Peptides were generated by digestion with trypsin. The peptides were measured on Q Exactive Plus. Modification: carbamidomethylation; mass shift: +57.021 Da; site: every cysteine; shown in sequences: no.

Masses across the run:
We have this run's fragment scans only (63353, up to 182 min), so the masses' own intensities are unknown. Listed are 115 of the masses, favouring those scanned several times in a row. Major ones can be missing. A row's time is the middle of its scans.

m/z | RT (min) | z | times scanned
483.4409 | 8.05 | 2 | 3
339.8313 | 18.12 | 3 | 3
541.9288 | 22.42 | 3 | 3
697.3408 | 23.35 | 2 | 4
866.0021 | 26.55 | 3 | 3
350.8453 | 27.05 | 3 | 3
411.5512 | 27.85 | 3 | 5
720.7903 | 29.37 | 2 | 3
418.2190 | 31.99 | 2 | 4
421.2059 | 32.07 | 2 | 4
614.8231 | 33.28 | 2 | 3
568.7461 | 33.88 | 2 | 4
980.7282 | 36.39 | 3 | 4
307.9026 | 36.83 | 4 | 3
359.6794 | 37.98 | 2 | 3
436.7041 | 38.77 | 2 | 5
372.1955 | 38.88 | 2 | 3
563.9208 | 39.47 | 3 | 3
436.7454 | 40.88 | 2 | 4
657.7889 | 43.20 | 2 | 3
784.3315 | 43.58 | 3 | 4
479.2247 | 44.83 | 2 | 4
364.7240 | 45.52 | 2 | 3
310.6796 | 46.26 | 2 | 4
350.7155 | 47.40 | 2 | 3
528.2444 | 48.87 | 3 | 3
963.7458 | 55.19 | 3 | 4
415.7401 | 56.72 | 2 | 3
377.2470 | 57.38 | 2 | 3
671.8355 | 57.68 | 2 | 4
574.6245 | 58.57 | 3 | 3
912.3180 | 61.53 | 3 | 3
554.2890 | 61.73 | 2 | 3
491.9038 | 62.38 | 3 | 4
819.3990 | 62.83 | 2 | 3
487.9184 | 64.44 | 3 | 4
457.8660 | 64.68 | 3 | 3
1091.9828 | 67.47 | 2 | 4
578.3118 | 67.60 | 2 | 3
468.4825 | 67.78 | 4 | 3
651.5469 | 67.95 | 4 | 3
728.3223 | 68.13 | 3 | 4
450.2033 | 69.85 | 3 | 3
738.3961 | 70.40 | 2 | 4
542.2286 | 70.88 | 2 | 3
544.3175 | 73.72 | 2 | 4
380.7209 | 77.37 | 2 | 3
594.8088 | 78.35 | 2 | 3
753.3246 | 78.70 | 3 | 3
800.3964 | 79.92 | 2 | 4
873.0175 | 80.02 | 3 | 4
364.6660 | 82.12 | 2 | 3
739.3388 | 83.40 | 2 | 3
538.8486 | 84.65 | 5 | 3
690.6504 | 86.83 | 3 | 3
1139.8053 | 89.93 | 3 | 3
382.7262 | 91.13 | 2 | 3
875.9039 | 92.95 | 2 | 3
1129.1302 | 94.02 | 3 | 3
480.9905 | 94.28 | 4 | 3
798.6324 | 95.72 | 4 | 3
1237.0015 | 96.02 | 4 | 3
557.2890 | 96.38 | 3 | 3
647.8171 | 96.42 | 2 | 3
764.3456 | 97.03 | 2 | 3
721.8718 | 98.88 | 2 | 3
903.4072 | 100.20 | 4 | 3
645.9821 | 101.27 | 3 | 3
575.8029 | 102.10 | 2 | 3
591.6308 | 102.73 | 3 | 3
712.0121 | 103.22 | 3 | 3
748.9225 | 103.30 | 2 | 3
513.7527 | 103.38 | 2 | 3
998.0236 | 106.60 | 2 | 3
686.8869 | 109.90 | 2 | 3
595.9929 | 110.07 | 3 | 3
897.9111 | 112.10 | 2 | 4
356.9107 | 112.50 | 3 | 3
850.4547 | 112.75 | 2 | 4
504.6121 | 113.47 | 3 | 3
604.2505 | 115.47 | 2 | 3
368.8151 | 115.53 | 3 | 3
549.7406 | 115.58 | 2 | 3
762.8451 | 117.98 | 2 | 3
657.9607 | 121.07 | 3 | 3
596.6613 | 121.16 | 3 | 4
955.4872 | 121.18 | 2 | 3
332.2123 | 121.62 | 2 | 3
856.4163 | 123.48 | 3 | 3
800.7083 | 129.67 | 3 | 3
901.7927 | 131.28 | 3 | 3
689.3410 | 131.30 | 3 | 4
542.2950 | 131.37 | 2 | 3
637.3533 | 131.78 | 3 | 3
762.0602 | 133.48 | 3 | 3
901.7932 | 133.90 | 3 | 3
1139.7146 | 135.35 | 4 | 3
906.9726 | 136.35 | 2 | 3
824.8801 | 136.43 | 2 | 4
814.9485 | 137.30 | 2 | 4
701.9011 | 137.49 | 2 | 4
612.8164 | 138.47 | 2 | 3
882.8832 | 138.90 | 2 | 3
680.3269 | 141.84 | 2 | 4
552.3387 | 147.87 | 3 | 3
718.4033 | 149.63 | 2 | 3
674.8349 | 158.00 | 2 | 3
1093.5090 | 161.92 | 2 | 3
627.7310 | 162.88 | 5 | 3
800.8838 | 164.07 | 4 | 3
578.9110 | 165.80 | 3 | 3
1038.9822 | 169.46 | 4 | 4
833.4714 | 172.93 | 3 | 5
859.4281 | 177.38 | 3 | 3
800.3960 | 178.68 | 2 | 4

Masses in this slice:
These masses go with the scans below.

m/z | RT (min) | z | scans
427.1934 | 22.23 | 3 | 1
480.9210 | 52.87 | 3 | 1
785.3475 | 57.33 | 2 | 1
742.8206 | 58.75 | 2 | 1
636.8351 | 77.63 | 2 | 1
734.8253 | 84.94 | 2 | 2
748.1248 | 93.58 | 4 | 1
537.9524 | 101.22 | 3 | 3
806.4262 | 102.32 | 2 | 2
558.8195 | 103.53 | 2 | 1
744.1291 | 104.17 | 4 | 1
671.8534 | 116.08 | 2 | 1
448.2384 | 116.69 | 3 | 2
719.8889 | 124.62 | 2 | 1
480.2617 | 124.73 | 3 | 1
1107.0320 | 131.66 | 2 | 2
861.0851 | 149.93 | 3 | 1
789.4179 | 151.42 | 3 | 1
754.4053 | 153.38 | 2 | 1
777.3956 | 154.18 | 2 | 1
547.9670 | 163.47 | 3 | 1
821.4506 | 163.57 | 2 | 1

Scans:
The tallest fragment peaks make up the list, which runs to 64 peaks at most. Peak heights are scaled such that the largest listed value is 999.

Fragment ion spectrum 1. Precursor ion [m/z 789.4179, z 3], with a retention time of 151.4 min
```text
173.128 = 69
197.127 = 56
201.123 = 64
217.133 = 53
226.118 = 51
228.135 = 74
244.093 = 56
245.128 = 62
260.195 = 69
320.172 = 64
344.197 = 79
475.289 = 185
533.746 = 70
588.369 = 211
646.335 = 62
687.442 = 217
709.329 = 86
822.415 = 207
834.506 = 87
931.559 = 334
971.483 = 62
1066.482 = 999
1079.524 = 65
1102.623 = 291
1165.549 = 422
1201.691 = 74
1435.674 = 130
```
Leading candidate: YRPEYLEDVVGNPFVINTLK, probability 0.99
Interpreted peaks:
217.133	int. PF-CO
228.135	int. IN
245.128	int. PF
260.195	y2
320.172	b2
344.197	int. PFV
475.289	y4
533.746	b8^2+
588.369	y5
687.442	y6
709.329	b5
822.415	b6
834.506	y7
931.559	y8
1066.482	b8
1102.623	y10
1165.549	b9
1201.691	y11
1435.674	b12

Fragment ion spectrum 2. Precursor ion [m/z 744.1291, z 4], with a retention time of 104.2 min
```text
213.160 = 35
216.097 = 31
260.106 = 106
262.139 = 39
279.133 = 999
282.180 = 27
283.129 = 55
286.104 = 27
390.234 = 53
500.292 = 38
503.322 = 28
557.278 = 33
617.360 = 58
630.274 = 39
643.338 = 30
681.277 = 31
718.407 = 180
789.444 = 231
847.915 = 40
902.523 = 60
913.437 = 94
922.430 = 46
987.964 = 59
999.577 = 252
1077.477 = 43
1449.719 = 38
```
Leading candidate: MQTTIKENVDNLHTSMMPLATNLKDK, probability 0.90
Interpreted peaks:
216.097	int. TN
260.106	b2
262.139	y2
282.180	int. PLA
390.234	y3
500.292	y9^2+
503.322	y4
557.278	b5-H2O
617.360	y5
718.407	y6
789.444	y7
847.915	b15-H2O^2+
902.523	y8
913.437	b16-H2O^2+
922.430	b16^2+
987.964	b17^2+
999.577	y9
1449.719	y13

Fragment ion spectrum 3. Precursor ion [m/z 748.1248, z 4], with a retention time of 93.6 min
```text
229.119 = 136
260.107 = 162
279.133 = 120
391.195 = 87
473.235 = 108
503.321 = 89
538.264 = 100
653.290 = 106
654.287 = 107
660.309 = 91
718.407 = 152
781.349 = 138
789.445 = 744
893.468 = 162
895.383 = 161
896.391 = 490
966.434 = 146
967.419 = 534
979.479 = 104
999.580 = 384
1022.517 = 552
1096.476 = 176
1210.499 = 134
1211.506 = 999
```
Leading candidate: MQTTIKENVDNLHTSM(ox)MPLATNLKDK, probability 0.30; else MQTTIKENVDNLHTSMM(ox)PLATNLKDK, probability 0.30; else anything else, probability 0.40
The doubt is over which residue is modified.
Interpreted peaks (first sequence):
260.107	b2
503.321	y4
718.407	y6
789.445	y7
999.580	y9
1022.517	y18^2+

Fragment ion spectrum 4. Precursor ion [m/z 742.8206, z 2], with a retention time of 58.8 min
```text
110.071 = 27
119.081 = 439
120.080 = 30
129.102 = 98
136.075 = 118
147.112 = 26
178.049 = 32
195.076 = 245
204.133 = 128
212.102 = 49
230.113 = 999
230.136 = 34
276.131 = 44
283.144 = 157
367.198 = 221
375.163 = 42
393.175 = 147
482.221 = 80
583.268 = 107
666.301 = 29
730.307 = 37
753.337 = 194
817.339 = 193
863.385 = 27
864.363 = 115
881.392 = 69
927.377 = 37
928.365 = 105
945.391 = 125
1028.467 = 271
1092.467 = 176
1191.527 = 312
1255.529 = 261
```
Leading candidate: TQYFQSM(ox)TDYGK, probability 0.99
Interpreted peaks:
120.080	imm(F)
129.102	y1-H2O
136.075	imm(Y)
147.112	y1
204.133	y2
212.102	b2-H2O
230.113	b2
276.131	int. FQ
367.198	y3
375.163	b3-H2O
393.175	b3
482.221	y4
583.268	y5
730.307	y6
753.337	y7-CH4SO
817.339	y7
881.392	y8-CH4SO
927.377	y8-H2O
928.365	y8-NH3
945.391	y8
1028.467	y9-CH4SO
1092.467	y9
1191.527	y10-CH4SO
1255.529	y10

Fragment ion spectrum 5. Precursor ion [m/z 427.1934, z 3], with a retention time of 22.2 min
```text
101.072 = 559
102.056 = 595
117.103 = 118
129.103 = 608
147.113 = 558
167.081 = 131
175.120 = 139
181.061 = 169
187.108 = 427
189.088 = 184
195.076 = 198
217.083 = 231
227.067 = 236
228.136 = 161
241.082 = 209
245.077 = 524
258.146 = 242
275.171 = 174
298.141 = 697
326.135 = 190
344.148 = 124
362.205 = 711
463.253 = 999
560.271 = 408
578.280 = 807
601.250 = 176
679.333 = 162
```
Leading candidate: EDVQETDTSQK, probability 0.99
Interpreted peaks:
101.072	imm(Q)
102.056	a1
129.103	y1-H2O
147.113	y1
189.088	int. TS
217.083	a2
227.067	b2-H2O
228.136	int. VQ
245.077	b2
258.146	y2-NH3
275.171	y2
326.135	b3-H2O
344.148	b3
362.205	y3
463.253	y4
560.271	y5-H2O
578.280	y5
601.250	b5
679.333	y6

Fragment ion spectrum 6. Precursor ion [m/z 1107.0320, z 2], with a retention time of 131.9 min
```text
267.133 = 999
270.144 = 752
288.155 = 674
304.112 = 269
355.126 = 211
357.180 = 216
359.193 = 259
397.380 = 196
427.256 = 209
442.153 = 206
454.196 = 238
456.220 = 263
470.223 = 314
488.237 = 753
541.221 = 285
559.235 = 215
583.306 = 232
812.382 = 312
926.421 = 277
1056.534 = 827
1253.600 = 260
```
Leading candidate: SSIAELNNNIQSVSDTSSVTF, probability 0.90
Interpreted peaks:
267.133	y2
270.144	b3-H2O
288.155	b3
304.112	int. SDT
357.180	int. ELN
359.193	b4
427.256	int. IAEL
456.220	int. LNNN
470.223	b5-H2O
488.237	b5
583.306	b6-H2O
812.382	b8-NH3
926.421	b9-NH3
1056.534	b10
1253.600	b12-H2O

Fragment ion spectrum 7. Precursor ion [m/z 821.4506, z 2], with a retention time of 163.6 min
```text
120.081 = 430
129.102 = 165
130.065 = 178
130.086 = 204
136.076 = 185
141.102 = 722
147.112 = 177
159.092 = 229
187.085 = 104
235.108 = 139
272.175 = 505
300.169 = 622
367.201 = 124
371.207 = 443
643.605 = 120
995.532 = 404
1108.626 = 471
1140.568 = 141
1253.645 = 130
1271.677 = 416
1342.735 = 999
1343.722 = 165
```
Leading candidate: LWAYLTIEQLLEK with a sodium ion in place of a proton (+21.982 Da) (unlocalised), probability 0.90
Interpreted peaks:
129.102	y1-H2O
130.086	y1-NH3
136.076	imm(Y)
147.112	y1
159.092	imm(W)
235.108	int. AY
272.175	a2
300.169	b2
371.207	b3
995.532	y8
1108.626	y9
1140.568	b9
1253.645	b10
1271.677	y10
1342.735	y11

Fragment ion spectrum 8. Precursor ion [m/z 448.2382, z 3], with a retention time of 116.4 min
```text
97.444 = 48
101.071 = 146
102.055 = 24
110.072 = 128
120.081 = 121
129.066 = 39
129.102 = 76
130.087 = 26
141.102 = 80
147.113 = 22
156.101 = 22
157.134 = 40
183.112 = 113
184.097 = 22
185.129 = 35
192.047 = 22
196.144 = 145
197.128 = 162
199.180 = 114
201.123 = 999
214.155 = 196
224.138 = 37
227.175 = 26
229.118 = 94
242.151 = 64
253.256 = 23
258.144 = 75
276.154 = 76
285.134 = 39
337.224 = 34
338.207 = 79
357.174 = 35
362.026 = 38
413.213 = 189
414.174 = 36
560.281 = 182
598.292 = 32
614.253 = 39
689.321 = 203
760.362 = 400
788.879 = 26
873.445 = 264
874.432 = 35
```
Leading candidate: DLQILAEFHEK, probability 0.99
Interpreted peaks:
101.071	imm(Q)
102.055	imm(E)
110.072	imm(H)
120.081	imm(F)
129.102	y1-H2O
130.087	y1-NH3
147.113	y1
157.134	int. LA-CO
185.129	int. LA
199.180	int. IL-CO
201.123	a2
214.155	int. LQ-CO
227.175	int. IL
229.118	b2
242.151	int. LQ
258.144	y2-H2O
276.154	y2
285.134	int. FH
357.174	b3
413.213	y3
414.174	int. EFH
560.281	y4
689.321	y5
760.362	y6
873.445	y7

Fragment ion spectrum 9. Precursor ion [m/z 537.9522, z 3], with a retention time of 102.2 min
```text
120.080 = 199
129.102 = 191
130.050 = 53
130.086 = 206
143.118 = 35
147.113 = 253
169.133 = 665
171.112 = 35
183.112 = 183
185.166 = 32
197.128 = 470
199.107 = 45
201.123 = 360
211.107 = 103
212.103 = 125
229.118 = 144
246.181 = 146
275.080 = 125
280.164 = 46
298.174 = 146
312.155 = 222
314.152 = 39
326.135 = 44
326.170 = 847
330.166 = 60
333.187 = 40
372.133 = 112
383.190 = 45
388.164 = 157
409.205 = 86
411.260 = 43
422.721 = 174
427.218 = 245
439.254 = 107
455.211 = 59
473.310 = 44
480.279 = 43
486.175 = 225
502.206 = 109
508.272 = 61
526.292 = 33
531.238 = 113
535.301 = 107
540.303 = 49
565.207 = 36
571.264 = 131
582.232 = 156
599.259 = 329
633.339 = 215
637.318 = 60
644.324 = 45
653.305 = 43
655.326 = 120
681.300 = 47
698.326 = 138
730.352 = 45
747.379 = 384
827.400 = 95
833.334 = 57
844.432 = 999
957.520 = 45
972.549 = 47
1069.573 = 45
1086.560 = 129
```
Leading candidate: EVTPVELPNCNLVK, probability 0.99
Interpreted peaks:
129.102	y1-H2O
130.086	y1-NH3
147.113	y1
169.133	int. PV-CO
171.112	int. TP-CO
197.128	int. PV
199.107	int. TP
201.123	a2
211.107	b2-H2O
212.103	int. PN
229.118	b2
246.181	y2
275.080	int. NC
280.164	int. VTP-H2O
298.174	int. VTP
312.155	b3-H2O
326.170	int. PVE
330.166	b3
372.133	int. PNC
388.164	int. CNL
409.205	b4-H2O
422.721	y7^2+
427.218	b4
439.254	int. PVEL
473.310	y4
486.175	int. PNCN
502.206	int. NCNL
508.272	b5-H2O
526.292	b5
599.259	int. PNCNL
633.339	y5
637.318	b6-H2O
655.326	b6
698.326	int. PNCNLV
730.352	y6-NH3
747.379	y6
827.400	y7-NH3
844.432	y7
957.520	y8
1086.560	y9

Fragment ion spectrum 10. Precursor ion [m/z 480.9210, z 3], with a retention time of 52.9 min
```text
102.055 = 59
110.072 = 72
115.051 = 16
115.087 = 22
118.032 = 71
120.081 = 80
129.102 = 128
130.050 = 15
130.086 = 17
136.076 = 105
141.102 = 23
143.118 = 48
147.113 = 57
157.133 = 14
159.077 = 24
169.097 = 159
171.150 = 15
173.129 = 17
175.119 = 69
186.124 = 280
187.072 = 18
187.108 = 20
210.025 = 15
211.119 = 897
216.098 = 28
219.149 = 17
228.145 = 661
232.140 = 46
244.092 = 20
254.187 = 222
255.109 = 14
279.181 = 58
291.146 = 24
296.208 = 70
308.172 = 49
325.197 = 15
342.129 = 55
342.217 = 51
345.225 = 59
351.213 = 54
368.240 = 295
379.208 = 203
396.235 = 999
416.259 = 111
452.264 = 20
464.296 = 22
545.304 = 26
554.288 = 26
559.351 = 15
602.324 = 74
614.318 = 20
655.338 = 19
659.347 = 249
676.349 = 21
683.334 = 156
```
Leading candidate: KVNPDEVGGEALGR, probability 0.90
Interpreted peaks:
102.055	imm(E)
175.119	y1
232.140	y2
342.217	b3
345.225	y3
416.259	y4
545.304	y5
554.288	b5
602.324	y6
655.338	a6
659.347	y7
683.334	b6

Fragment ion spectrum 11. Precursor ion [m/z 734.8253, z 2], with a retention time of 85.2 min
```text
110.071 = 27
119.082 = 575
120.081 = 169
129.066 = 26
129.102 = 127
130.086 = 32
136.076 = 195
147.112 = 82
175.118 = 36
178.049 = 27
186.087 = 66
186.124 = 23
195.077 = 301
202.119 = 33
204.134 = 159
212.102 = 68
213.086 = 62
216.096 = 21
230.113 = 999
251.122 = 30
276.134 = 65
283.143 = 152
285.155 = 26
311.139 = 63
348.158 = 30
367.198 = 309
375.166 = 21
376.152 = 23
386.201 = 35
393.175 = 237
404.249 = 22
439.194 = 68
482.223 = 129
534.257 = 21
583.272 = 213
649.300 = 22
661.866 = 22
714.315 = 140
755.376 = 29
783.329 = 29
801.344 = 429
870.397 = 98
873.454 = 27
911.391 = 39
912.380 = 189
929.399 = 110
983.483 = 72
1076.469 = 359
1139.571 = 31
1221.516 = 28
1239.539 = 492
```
Against scan 4, the neutral mass is about 15.99 Da lighter. The peaks in common include that scan's b2, b3, y1, y2, y3, y4 and y5. Moved by the same mass: scan 4's y6 to 714.315, y7 to 801.344, y8 to 929.399, y9 to 1076.469, y10 to 1239.539.
Leading candidate: TQYFQSMTDYGK, probability 0.99
Interpreted peaks:
120.081	imm(F)
129.102	y1-H2O
130.086	y1-NH3
136.076	imm(Y)
147.112	y1
186.124	y2-H2O
202.119	a2
204.134	y2
212.102	b2-H2O
213.086	b2-NH3
216.096	int. QS
230.113	b2
276.134	int. FQ
283.143	int. YF-CO
311.139	int. YF
367.198	y3
375.166	b3-H2O
376.152	b3-NH3
393.175	b3
439.194	int. QYF
482.223	y4
583.272	y5
714.315	y6
783.329	y7-H2O
801.344	y7
911.391	y8-H2O
912.380	y8-NH3
929.399	y8
1076.469	y9
1221.516	y10-H2O
1239.539	y10

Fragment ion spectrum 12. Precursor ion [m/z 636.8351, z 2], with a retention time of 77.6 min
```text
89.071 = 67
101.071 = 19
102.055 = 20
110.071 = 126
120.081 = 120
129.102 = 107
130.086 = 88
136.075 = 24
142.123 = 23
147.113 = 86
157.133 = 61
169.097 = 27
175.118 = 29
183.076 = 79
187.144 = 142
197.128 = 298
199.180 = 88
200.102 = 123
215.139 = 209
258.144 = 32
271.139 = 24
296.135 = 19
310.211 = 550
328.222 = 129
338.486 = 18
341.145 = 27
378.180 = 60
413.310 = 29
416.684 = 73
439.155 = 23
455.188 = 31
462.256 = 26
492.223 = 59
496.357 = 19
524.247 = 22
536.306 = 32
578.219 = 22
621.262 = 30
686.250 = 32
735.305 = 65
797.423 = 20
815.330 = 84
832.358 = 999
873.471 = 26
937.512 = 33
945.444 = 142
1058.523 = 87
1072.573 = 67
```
Leading candidate: ITLLPNENCAK, probability 0.99
Interpreted peaks:
102.055	imm(E)
129.102	y1-H2O
130.086	y1-NH3
147.113	y1
187.144	a2
197.128	b2-H2O
215.139	b2
310.211	b3-H2O
328.222	b3
341.145	int. PNE
378.180	y3
416.684	y7^2+
455.188	int. PNEN
492.223	y4
621.262	y5
686.250	int. PNENCA
735.305	y6
815.330	y7-NH3
832.358	y7
945.444	y8
1058.523	y9

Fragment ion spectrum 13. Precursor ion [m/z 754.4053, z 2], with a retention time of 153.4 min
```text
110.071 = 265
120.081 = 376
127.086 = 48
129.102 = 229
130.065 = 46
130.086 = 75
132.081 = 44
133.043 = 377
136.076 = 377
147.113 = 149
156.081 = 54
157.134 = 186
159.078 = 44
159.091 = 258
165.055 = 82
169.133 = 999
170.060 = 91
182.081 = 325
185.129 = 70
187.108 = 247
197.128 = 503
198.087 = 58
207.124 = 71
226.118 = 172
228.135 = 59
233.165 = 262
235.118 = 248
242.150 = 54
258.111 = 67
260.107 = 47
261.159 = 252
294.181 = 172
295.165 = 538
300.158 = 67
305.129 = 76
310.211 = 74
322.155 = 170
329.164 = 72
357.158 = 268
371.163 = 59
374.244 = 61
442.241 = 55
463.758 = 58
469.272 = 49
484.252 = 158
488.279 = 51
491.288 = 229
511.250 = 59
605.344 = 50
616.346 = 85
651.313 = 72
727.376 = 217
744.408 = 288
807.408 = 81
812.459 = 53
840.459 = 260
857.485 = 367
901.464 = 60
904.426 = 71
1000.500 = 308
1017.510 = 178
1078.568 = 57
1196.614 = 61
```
Leading candidate: FLLNQQICPVLY, probability 0.99
Interpreted peaks:
120.081	imm(F)
133.043	imm(C(cam))
136.076	imm(Y)
169.133	int. PV-CO
182.081	y1
197.128	int. PV
228.135	int. LN
233.165	a2
242.150	int. QI
261.159	b2
295.165	y2
310.211	int. PVL
357.158	int. CPV
374.244	b3
484.252	int. LNQQ
488.279	b4
491.288	y4
616.346	b5
651.313	y5
727.376	b6-NH3
744.408	b6
840.459	b7-NH3
857.485	b7
1000.500	b8-NH3
1017.510	b8
1196.614	b10-NH3

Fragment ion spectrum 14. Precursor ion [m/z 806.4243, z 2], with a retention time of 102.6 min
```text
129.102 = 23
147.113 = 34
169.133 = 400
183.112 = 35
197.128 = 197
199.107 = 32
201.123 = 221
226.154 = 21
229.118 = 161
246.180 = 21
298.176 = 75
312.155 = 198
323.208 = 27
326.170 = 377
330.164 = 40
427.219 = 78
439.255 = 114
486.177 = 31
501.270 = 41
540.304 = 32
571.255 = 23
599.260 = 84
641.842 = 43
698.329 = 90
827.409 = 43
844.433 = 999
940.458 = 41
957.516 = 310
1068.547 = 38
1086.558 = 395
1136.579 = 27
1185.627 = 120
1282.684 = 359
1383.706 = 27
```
The same neutral mass as scan 9, in a different charge state and at about the same time. Shared peaks include that scan's b2, b3, b4, y1, y2, y7, y8 and y9.
Leading candidate: EVTPVELPNCNLVK, probability 0.99
Interpreted peaks:
129.102	y1-H2O
147.113	y1
169.133	int. PV-CO
197.128	int. PV
199.107	int. TP
201.123	a2
229.118	b2
246.180	y2
298.176	int. VTP
312.155	b3-H2O
326.170	int. PVE
330.164	b3
427.219	b4
439.255	int. PVEL
486.177	int. PNCN
599.260	int. PNCNL
641.842	y11^2+
698.329	int. PNCNLV
827.409	y7-NH3
844.433	y7
957.516	y8
1068.547	y9-H2O
1086.558	y9
1185.627	y10
1282.684	y11

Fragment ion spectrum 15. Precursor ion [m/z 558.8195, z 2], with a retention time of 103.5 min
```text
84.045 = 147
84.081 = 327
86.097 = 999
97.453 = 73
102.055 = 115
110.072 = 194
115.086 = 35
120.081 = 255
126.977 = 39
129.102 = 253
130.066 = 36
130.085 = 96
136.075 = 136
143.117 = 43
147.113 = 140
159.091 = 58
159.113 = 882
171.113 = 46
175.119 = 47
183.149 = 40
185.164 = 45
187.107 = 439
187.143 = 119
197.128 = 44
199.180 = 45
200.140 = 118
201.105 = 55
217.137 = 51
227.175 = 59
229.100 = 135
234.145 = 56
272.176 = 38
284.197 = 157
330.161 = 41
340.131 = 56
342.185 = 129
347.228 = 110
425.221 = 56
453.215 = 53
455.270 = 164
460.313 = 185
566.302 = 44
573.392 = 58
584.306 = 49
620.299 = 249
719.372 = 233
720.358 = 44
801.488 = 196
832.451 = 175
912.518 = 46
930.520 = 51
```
Leading candidate: SVEPMIILSK, probability 0.99
Interpreted peaks:
84.045	imm(E-H2O)
84.081	imm(K-NH3)
86.097	imm(L/I)
102.055	imm(E)
129.102	y1-H2O
130.085	y1-NH3
147.113	y1
159.113	a2
187.107	b2
199.180	int. II-CO
201.105	int. PM-CO
227.175	int. II
229.100	int. PM
234.145	y2
342.185	int. PMI
347.228	y3
455.270	int. PMII
460.313	y4
573.392	y5
801.488	y7
912.518	y8-H2O
930.520	y8

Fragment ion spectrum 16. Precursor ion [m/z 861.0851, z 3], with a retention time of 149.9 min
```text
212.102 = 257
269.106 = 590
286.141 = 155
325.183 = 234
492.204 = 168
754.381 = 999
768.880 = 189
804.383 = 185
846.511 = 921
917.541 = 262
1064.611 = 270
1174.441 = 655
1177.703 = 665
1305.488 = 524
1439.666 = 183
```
Leading candidate: HMPYGCGEQNMVLFAPNIYVLK, probability 0.90
Interpreted peaks:
212.102	int. PN
269.106	b2
846.511	y7
917.541	y8
1064.611	y9
1174.441	b10
1177.703	y10
1305.488	b11

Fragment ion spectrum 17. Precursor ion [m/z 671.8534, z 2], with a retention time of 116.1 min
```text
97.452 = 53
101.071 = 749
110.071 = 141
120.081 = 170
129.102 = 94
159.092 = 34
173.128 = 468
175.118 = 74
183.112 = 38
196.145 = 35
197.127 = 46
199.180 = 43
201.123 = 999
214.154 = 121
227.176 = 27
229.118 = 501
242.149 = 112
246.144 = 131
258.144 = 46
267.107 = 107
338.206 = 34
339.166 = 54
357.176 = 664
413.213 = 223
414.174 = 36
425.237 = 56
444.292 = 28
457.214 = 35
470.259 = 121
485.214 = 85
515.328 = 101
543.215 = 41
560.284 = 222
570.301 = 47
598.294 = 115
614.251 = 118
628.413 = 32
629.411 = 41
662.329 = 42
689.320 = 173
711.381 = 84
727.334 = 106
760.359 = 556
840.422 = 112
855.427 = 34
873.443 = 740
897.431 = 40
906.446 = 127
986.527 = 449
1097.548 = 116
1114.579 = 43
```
Same neutral mass as scan 8, in a different charge state and at about the same time. Shared peaks include that scan's b2, b3, y3, y4, y5, y6 and y7.
Leading candidate: DLQILAEFHEK, probability 0.99
Interpreted peaks:
101.071	imm(Q)
110.071	imm(H)
120.081	imm(F)
129.102	y1-H2O
199.180	int. IL-CO
201.123	a2
214.154	int. LQ-CO
227.176	int. IL
229.118	b2
242.149	int. LQ
258.144	y2-H2O
267.107	int. HE
339.166	b3-H2O
357.176	b3
413.213	y3
414.174	int. EFH
470.259	b4
485.214	int. AEFH
543.215	int. EFHE
560.284	y4
689.320	y5
760.359	y6
855.427	y7-H2O
873.443	y7
986.527	y8
1114.579	y9

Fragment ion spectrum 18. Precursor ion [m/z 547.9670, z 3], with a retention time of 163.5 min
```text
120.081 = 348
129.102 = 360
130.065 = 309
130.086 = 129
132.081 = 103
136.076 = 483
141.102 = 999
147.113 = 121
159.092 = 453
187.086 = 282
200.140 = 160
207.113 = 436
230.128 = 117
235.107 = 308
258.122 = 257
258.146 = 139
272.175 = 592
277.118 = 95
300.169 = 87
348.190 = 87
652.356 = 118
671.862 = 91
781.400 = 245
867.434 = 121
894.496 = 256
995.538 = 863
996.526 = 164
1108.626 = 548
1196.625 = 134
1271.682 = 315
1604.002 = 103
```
Same neutral mass as scan 7, at another charge and at about the same time. A modification may sit on another residue here, which would move the fragments between the two sites. Recurring here: that scan's b2, y1, y8, y9 and y10.
Leading candidate: LWAYLTIEQLLEK plus a sodium ion in place of a proton (+21.982 Da), site not determined, probability 0.90
Interpreted peaks:
129.102	y1-H2O
130.086	y1-NH3
136.076	imm(Y)
147.113	y1
159.092	imm(W)
207.113	int. AY-CO
230.128	int. WA-CO
235.107	int. AY
258.122	int. WA
272.175	a2
300.169	b2
348.190	int. AYL
652.356	y5
671.862	y11^2+
781.400	y6
894.496	y7
995.538	y8
1108.626	y9
1271.682	y10

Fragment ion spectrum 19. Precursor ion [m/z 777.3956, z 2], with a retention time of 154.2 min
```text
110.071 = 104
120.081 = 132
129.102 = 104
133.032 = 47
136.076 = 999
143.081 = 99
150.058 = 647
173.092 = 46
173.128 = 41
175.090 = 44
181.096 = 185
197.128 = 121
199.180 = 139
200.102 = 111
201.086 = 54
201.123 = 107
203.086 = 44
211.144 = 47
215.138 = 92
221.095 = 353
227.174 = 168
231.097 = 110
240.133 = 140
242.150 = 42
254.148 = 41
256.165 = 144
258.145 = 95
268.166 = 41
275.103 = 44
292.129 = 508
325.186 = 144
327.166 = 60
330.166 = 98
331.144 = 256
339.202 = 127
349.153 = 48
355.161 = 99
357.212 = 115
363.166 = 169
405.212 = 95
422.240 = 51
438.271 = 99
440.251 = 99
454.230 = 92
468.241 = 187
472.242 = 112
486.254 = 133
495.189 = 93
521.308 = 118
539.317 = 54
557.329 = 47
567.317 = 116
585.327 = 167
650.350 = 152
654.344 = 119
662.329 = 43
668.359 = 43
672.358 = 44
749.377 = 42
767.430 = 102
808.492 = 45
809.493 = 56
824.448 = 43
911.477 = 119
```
Leading candidate: AALTEVSLGSIYQAM, probability 0.99
Interpreted peaks:
136.076	imm(Y)
143.081	b2
150.058	y1
173.128	int. SL-CO
197.128	int. LT-H2O
200.102	int. QA
201.123	int. SL
203.086	y2-H2O
215.138	int. LT
221.095	y2
231.097	int. TE
240.133	int. SLG-H2O
256.165	b3
258.145	int. SLG
292.129	int. YQ
330.166	int. TEV
331.144	y3-H2O
339.202	b4-H2O
349.153	y3
357.212	b4
363.166	int. YQA
405.212	int. IYQ
468.241	b5-H2O
486.254	b5
495.189	y4-NH3
557.329	a6
567.317	b6-H2O
585.327	b6
654.344	b7-H2O
672.358	b7
767.430	b8-H2O
824.448	b9-H2O
911.477	b10-H2O

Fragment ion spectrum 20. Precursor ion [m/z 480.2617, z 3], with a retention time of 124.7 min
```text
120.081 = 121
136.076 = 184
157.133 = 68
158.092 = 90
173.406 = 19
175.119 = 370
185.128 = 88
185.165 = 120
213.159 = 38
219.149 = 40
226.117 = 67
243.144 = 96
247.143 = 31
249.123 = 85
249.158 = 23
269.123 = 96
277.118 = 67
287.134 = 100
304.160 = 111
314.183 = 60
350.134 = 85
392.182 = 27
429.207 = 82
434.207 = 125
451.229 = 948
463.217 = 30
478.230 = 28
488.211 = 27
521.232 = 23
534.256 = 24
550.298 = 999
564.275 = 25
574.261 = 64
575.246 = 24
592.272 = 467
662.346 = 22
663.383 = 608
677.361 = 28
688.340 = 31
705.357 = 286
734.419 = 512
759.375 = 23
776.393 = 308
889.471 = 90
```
Leading candidate: NKADYLALVFER, probability 0.99
Interpreted peaks:
120.081	imm(F)
136.076	imm(Y)
157.133	int. LA-CO
158.092	y1-NH3
175.119	y1
185.128	int. LA
185.165	int. LV-CO
213.159	int. LV
219.149	int. VF-CO
226.117	y3^2+
243.144	b2
247.143	int. VF
249.123	int. FE-CO
277.118	int. FE
287.134	y2-NH3
304.160	y2
314.183	b3
350.134	int. ADY
392.182	int. DYL
429.207	b4
434.207	y3-NH3
451.229	y3
463.217	int. ADYL
478.230	int. KADY
550.298	y4
564.275	a5
574.261	b5-H2O
575.246	b5-NH3
592.272	b5
663.383	y5
677.361	a6
705.357	b6
734.419	y6
759.375	b7-NH3
776.393	b7
889.471	b8

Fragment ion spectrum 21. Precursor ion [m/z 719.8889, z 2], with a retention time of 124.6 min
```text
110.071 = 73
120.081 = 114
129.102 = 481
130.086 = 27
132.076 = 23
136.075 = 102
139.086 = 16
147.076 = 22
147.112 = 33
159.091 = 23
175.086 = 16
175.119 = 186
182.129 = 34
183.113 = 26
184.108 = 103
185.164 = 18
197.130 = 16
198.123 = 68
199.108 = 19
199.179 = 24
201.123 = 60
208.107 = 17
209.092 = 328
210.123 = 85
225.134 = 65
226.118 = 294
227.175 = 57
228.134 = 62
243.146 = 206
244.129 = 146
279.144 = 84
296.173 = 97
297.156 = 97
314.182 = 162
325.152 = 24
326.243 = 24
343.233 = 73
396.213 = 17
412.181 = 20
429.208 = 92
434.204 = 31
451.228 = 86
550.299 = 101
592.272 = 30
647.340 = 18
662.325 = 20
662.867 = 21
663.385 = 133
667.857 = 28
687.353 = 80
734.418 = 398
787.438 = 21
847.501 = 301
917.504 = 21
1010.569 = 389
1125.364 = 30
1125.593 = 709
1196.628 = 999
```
Same neutral mass as scan 20, at another charge and at about the same time. Recurring here: that scan's b3, b4, b5, y1, y3, y4, y5 and y6.
Leading candidate: NKADYLALVFER, probability 0.99
Interpreted peaks:
120.081	imm(F)
136.075	imm(Y)
175.119	y1
225.134	b2-H2O
226.118	b2-NH3
243.146	b2
296.173	b3-H2O
297.156	b3-NH3
314.182	b3
412.181	b4-NH3
429.208	b4
434.204	y3-NH3
451.228	y3
550.299	y4
592.272	b5
662.867	y11^2+
663.385	y5
687.353	b6-H2O
734.418	y6
847.501	y7
1010.569	y8
1125.593	y9
1196.628	y10

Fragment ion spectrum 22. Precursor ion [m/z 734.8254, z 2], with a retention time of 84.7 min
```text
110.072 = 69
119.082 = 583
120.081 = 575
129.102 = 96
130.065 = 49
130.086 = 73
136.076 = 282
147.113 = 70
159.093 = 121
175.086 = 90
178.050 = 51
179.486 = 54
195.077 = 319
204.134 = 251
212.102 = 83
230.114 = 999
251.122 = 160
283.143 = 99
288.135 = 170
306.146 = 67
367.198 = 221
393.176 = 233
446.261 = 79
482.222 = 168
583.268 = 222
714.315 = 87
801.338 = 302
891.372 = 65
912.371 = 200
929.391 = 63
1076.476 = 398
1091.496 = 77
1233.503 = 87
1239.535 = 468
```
The same precursor as scan 11. Recurring here: scan 11's y3, y4, y5, y6, y7, y8, y9 and y10.
Leading candidate: TQYFQSMTDYGK, probability 0.99
Interpreted peaks:
120.081	imm(F)
129.102	y1-H2O
130.086	y1-NH3
136.076	imm(Y)
147.113	y1
204.134	y2
212.102	b2-H2O
230.114	b2
367.198	y3
393.176	b3
482.222	y4
583.268	y5
714.315	y6
801.338	y7
912.371	y8-NH3
929.391	y8
1076.476	y9
1239.535	y10

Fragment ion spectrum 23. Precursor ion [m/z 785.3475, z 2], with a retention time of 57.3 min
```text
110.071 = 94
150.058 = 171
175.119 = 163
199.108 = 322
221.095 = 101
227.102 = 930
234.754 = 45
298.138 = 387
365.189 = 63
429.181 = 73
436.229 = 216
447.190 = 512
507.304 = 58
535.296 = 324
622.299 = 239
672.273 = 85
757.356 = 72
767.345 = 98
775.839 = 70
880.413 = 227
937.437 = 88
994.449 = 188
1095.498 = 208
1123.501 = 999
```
Leading candidate: AQVHVSEEGGEPEAM, probability 0.99
Interpreted peaks:
110.071	imm(H)
150.058	y1
199.108	int. EP-CO
221.095	y2
227.102	int. EP
298.138	int. PEA
429.181	y4-H2O
436.229	b4
447.190	y4
507.304	a5
535.296	b5
880.413	b8
937.437	b9
994.449	b10
1095.498	a11
1123.501	b11

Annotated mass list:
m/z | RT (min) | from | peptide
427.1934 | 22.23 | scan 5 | EDVQETDTSQK
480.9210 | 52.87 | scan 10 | KVNPDEVGGEALGR
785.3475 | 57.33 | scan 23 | AQVHVSEEGGEPEAM
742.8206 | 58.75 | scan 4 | TQYFQSM(ox)TDYGK
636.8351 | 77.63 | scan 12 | ITLLPNENCAK
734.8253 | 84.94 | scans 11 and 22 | TQYFQSMTDYGK
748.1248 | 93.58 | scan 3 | MQTTIKENVDNLHTSM(ox)MPLATNLKDK (only a guess)
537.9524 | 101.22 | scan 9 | EVTPVELPNCNLVK
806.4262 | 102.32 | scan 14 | EVTPVELPNCNLVK
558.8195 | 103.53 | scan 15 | SVEPMIILSK
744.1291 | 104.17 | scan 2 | MQTTIKENVDNLHTSMMPLATNLKDK
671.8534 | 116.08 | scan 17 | DLQILAEFHEK
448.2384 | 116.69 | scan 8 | DLQILAEFHEK
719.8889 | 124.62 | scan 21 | NKADYLALVFER
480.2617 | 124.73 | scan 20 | NKADYLALVFER
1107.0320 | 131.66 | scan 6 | SSIAELNNNIQSVSDTSSVTF
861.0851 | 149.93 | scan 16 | HMPYGCGEQNMVLFAPNIYVLK
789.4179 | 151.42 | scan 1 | YRPEYLEDVVGNPFVINTLK
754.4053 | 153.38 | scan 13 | FLLNQQICPVLY
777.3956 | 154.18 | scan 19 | AALTEVSLGSIYQAM
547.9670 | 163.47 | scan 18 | LWAYLTIEQLLEK with a sodium ion in place of a proton (+21.982 Da) (unlocalised)
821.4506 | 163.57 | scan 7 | LWAYLTIEQLLEK with a sodium ion in place of a proton (+21.982 Da); the site is not settled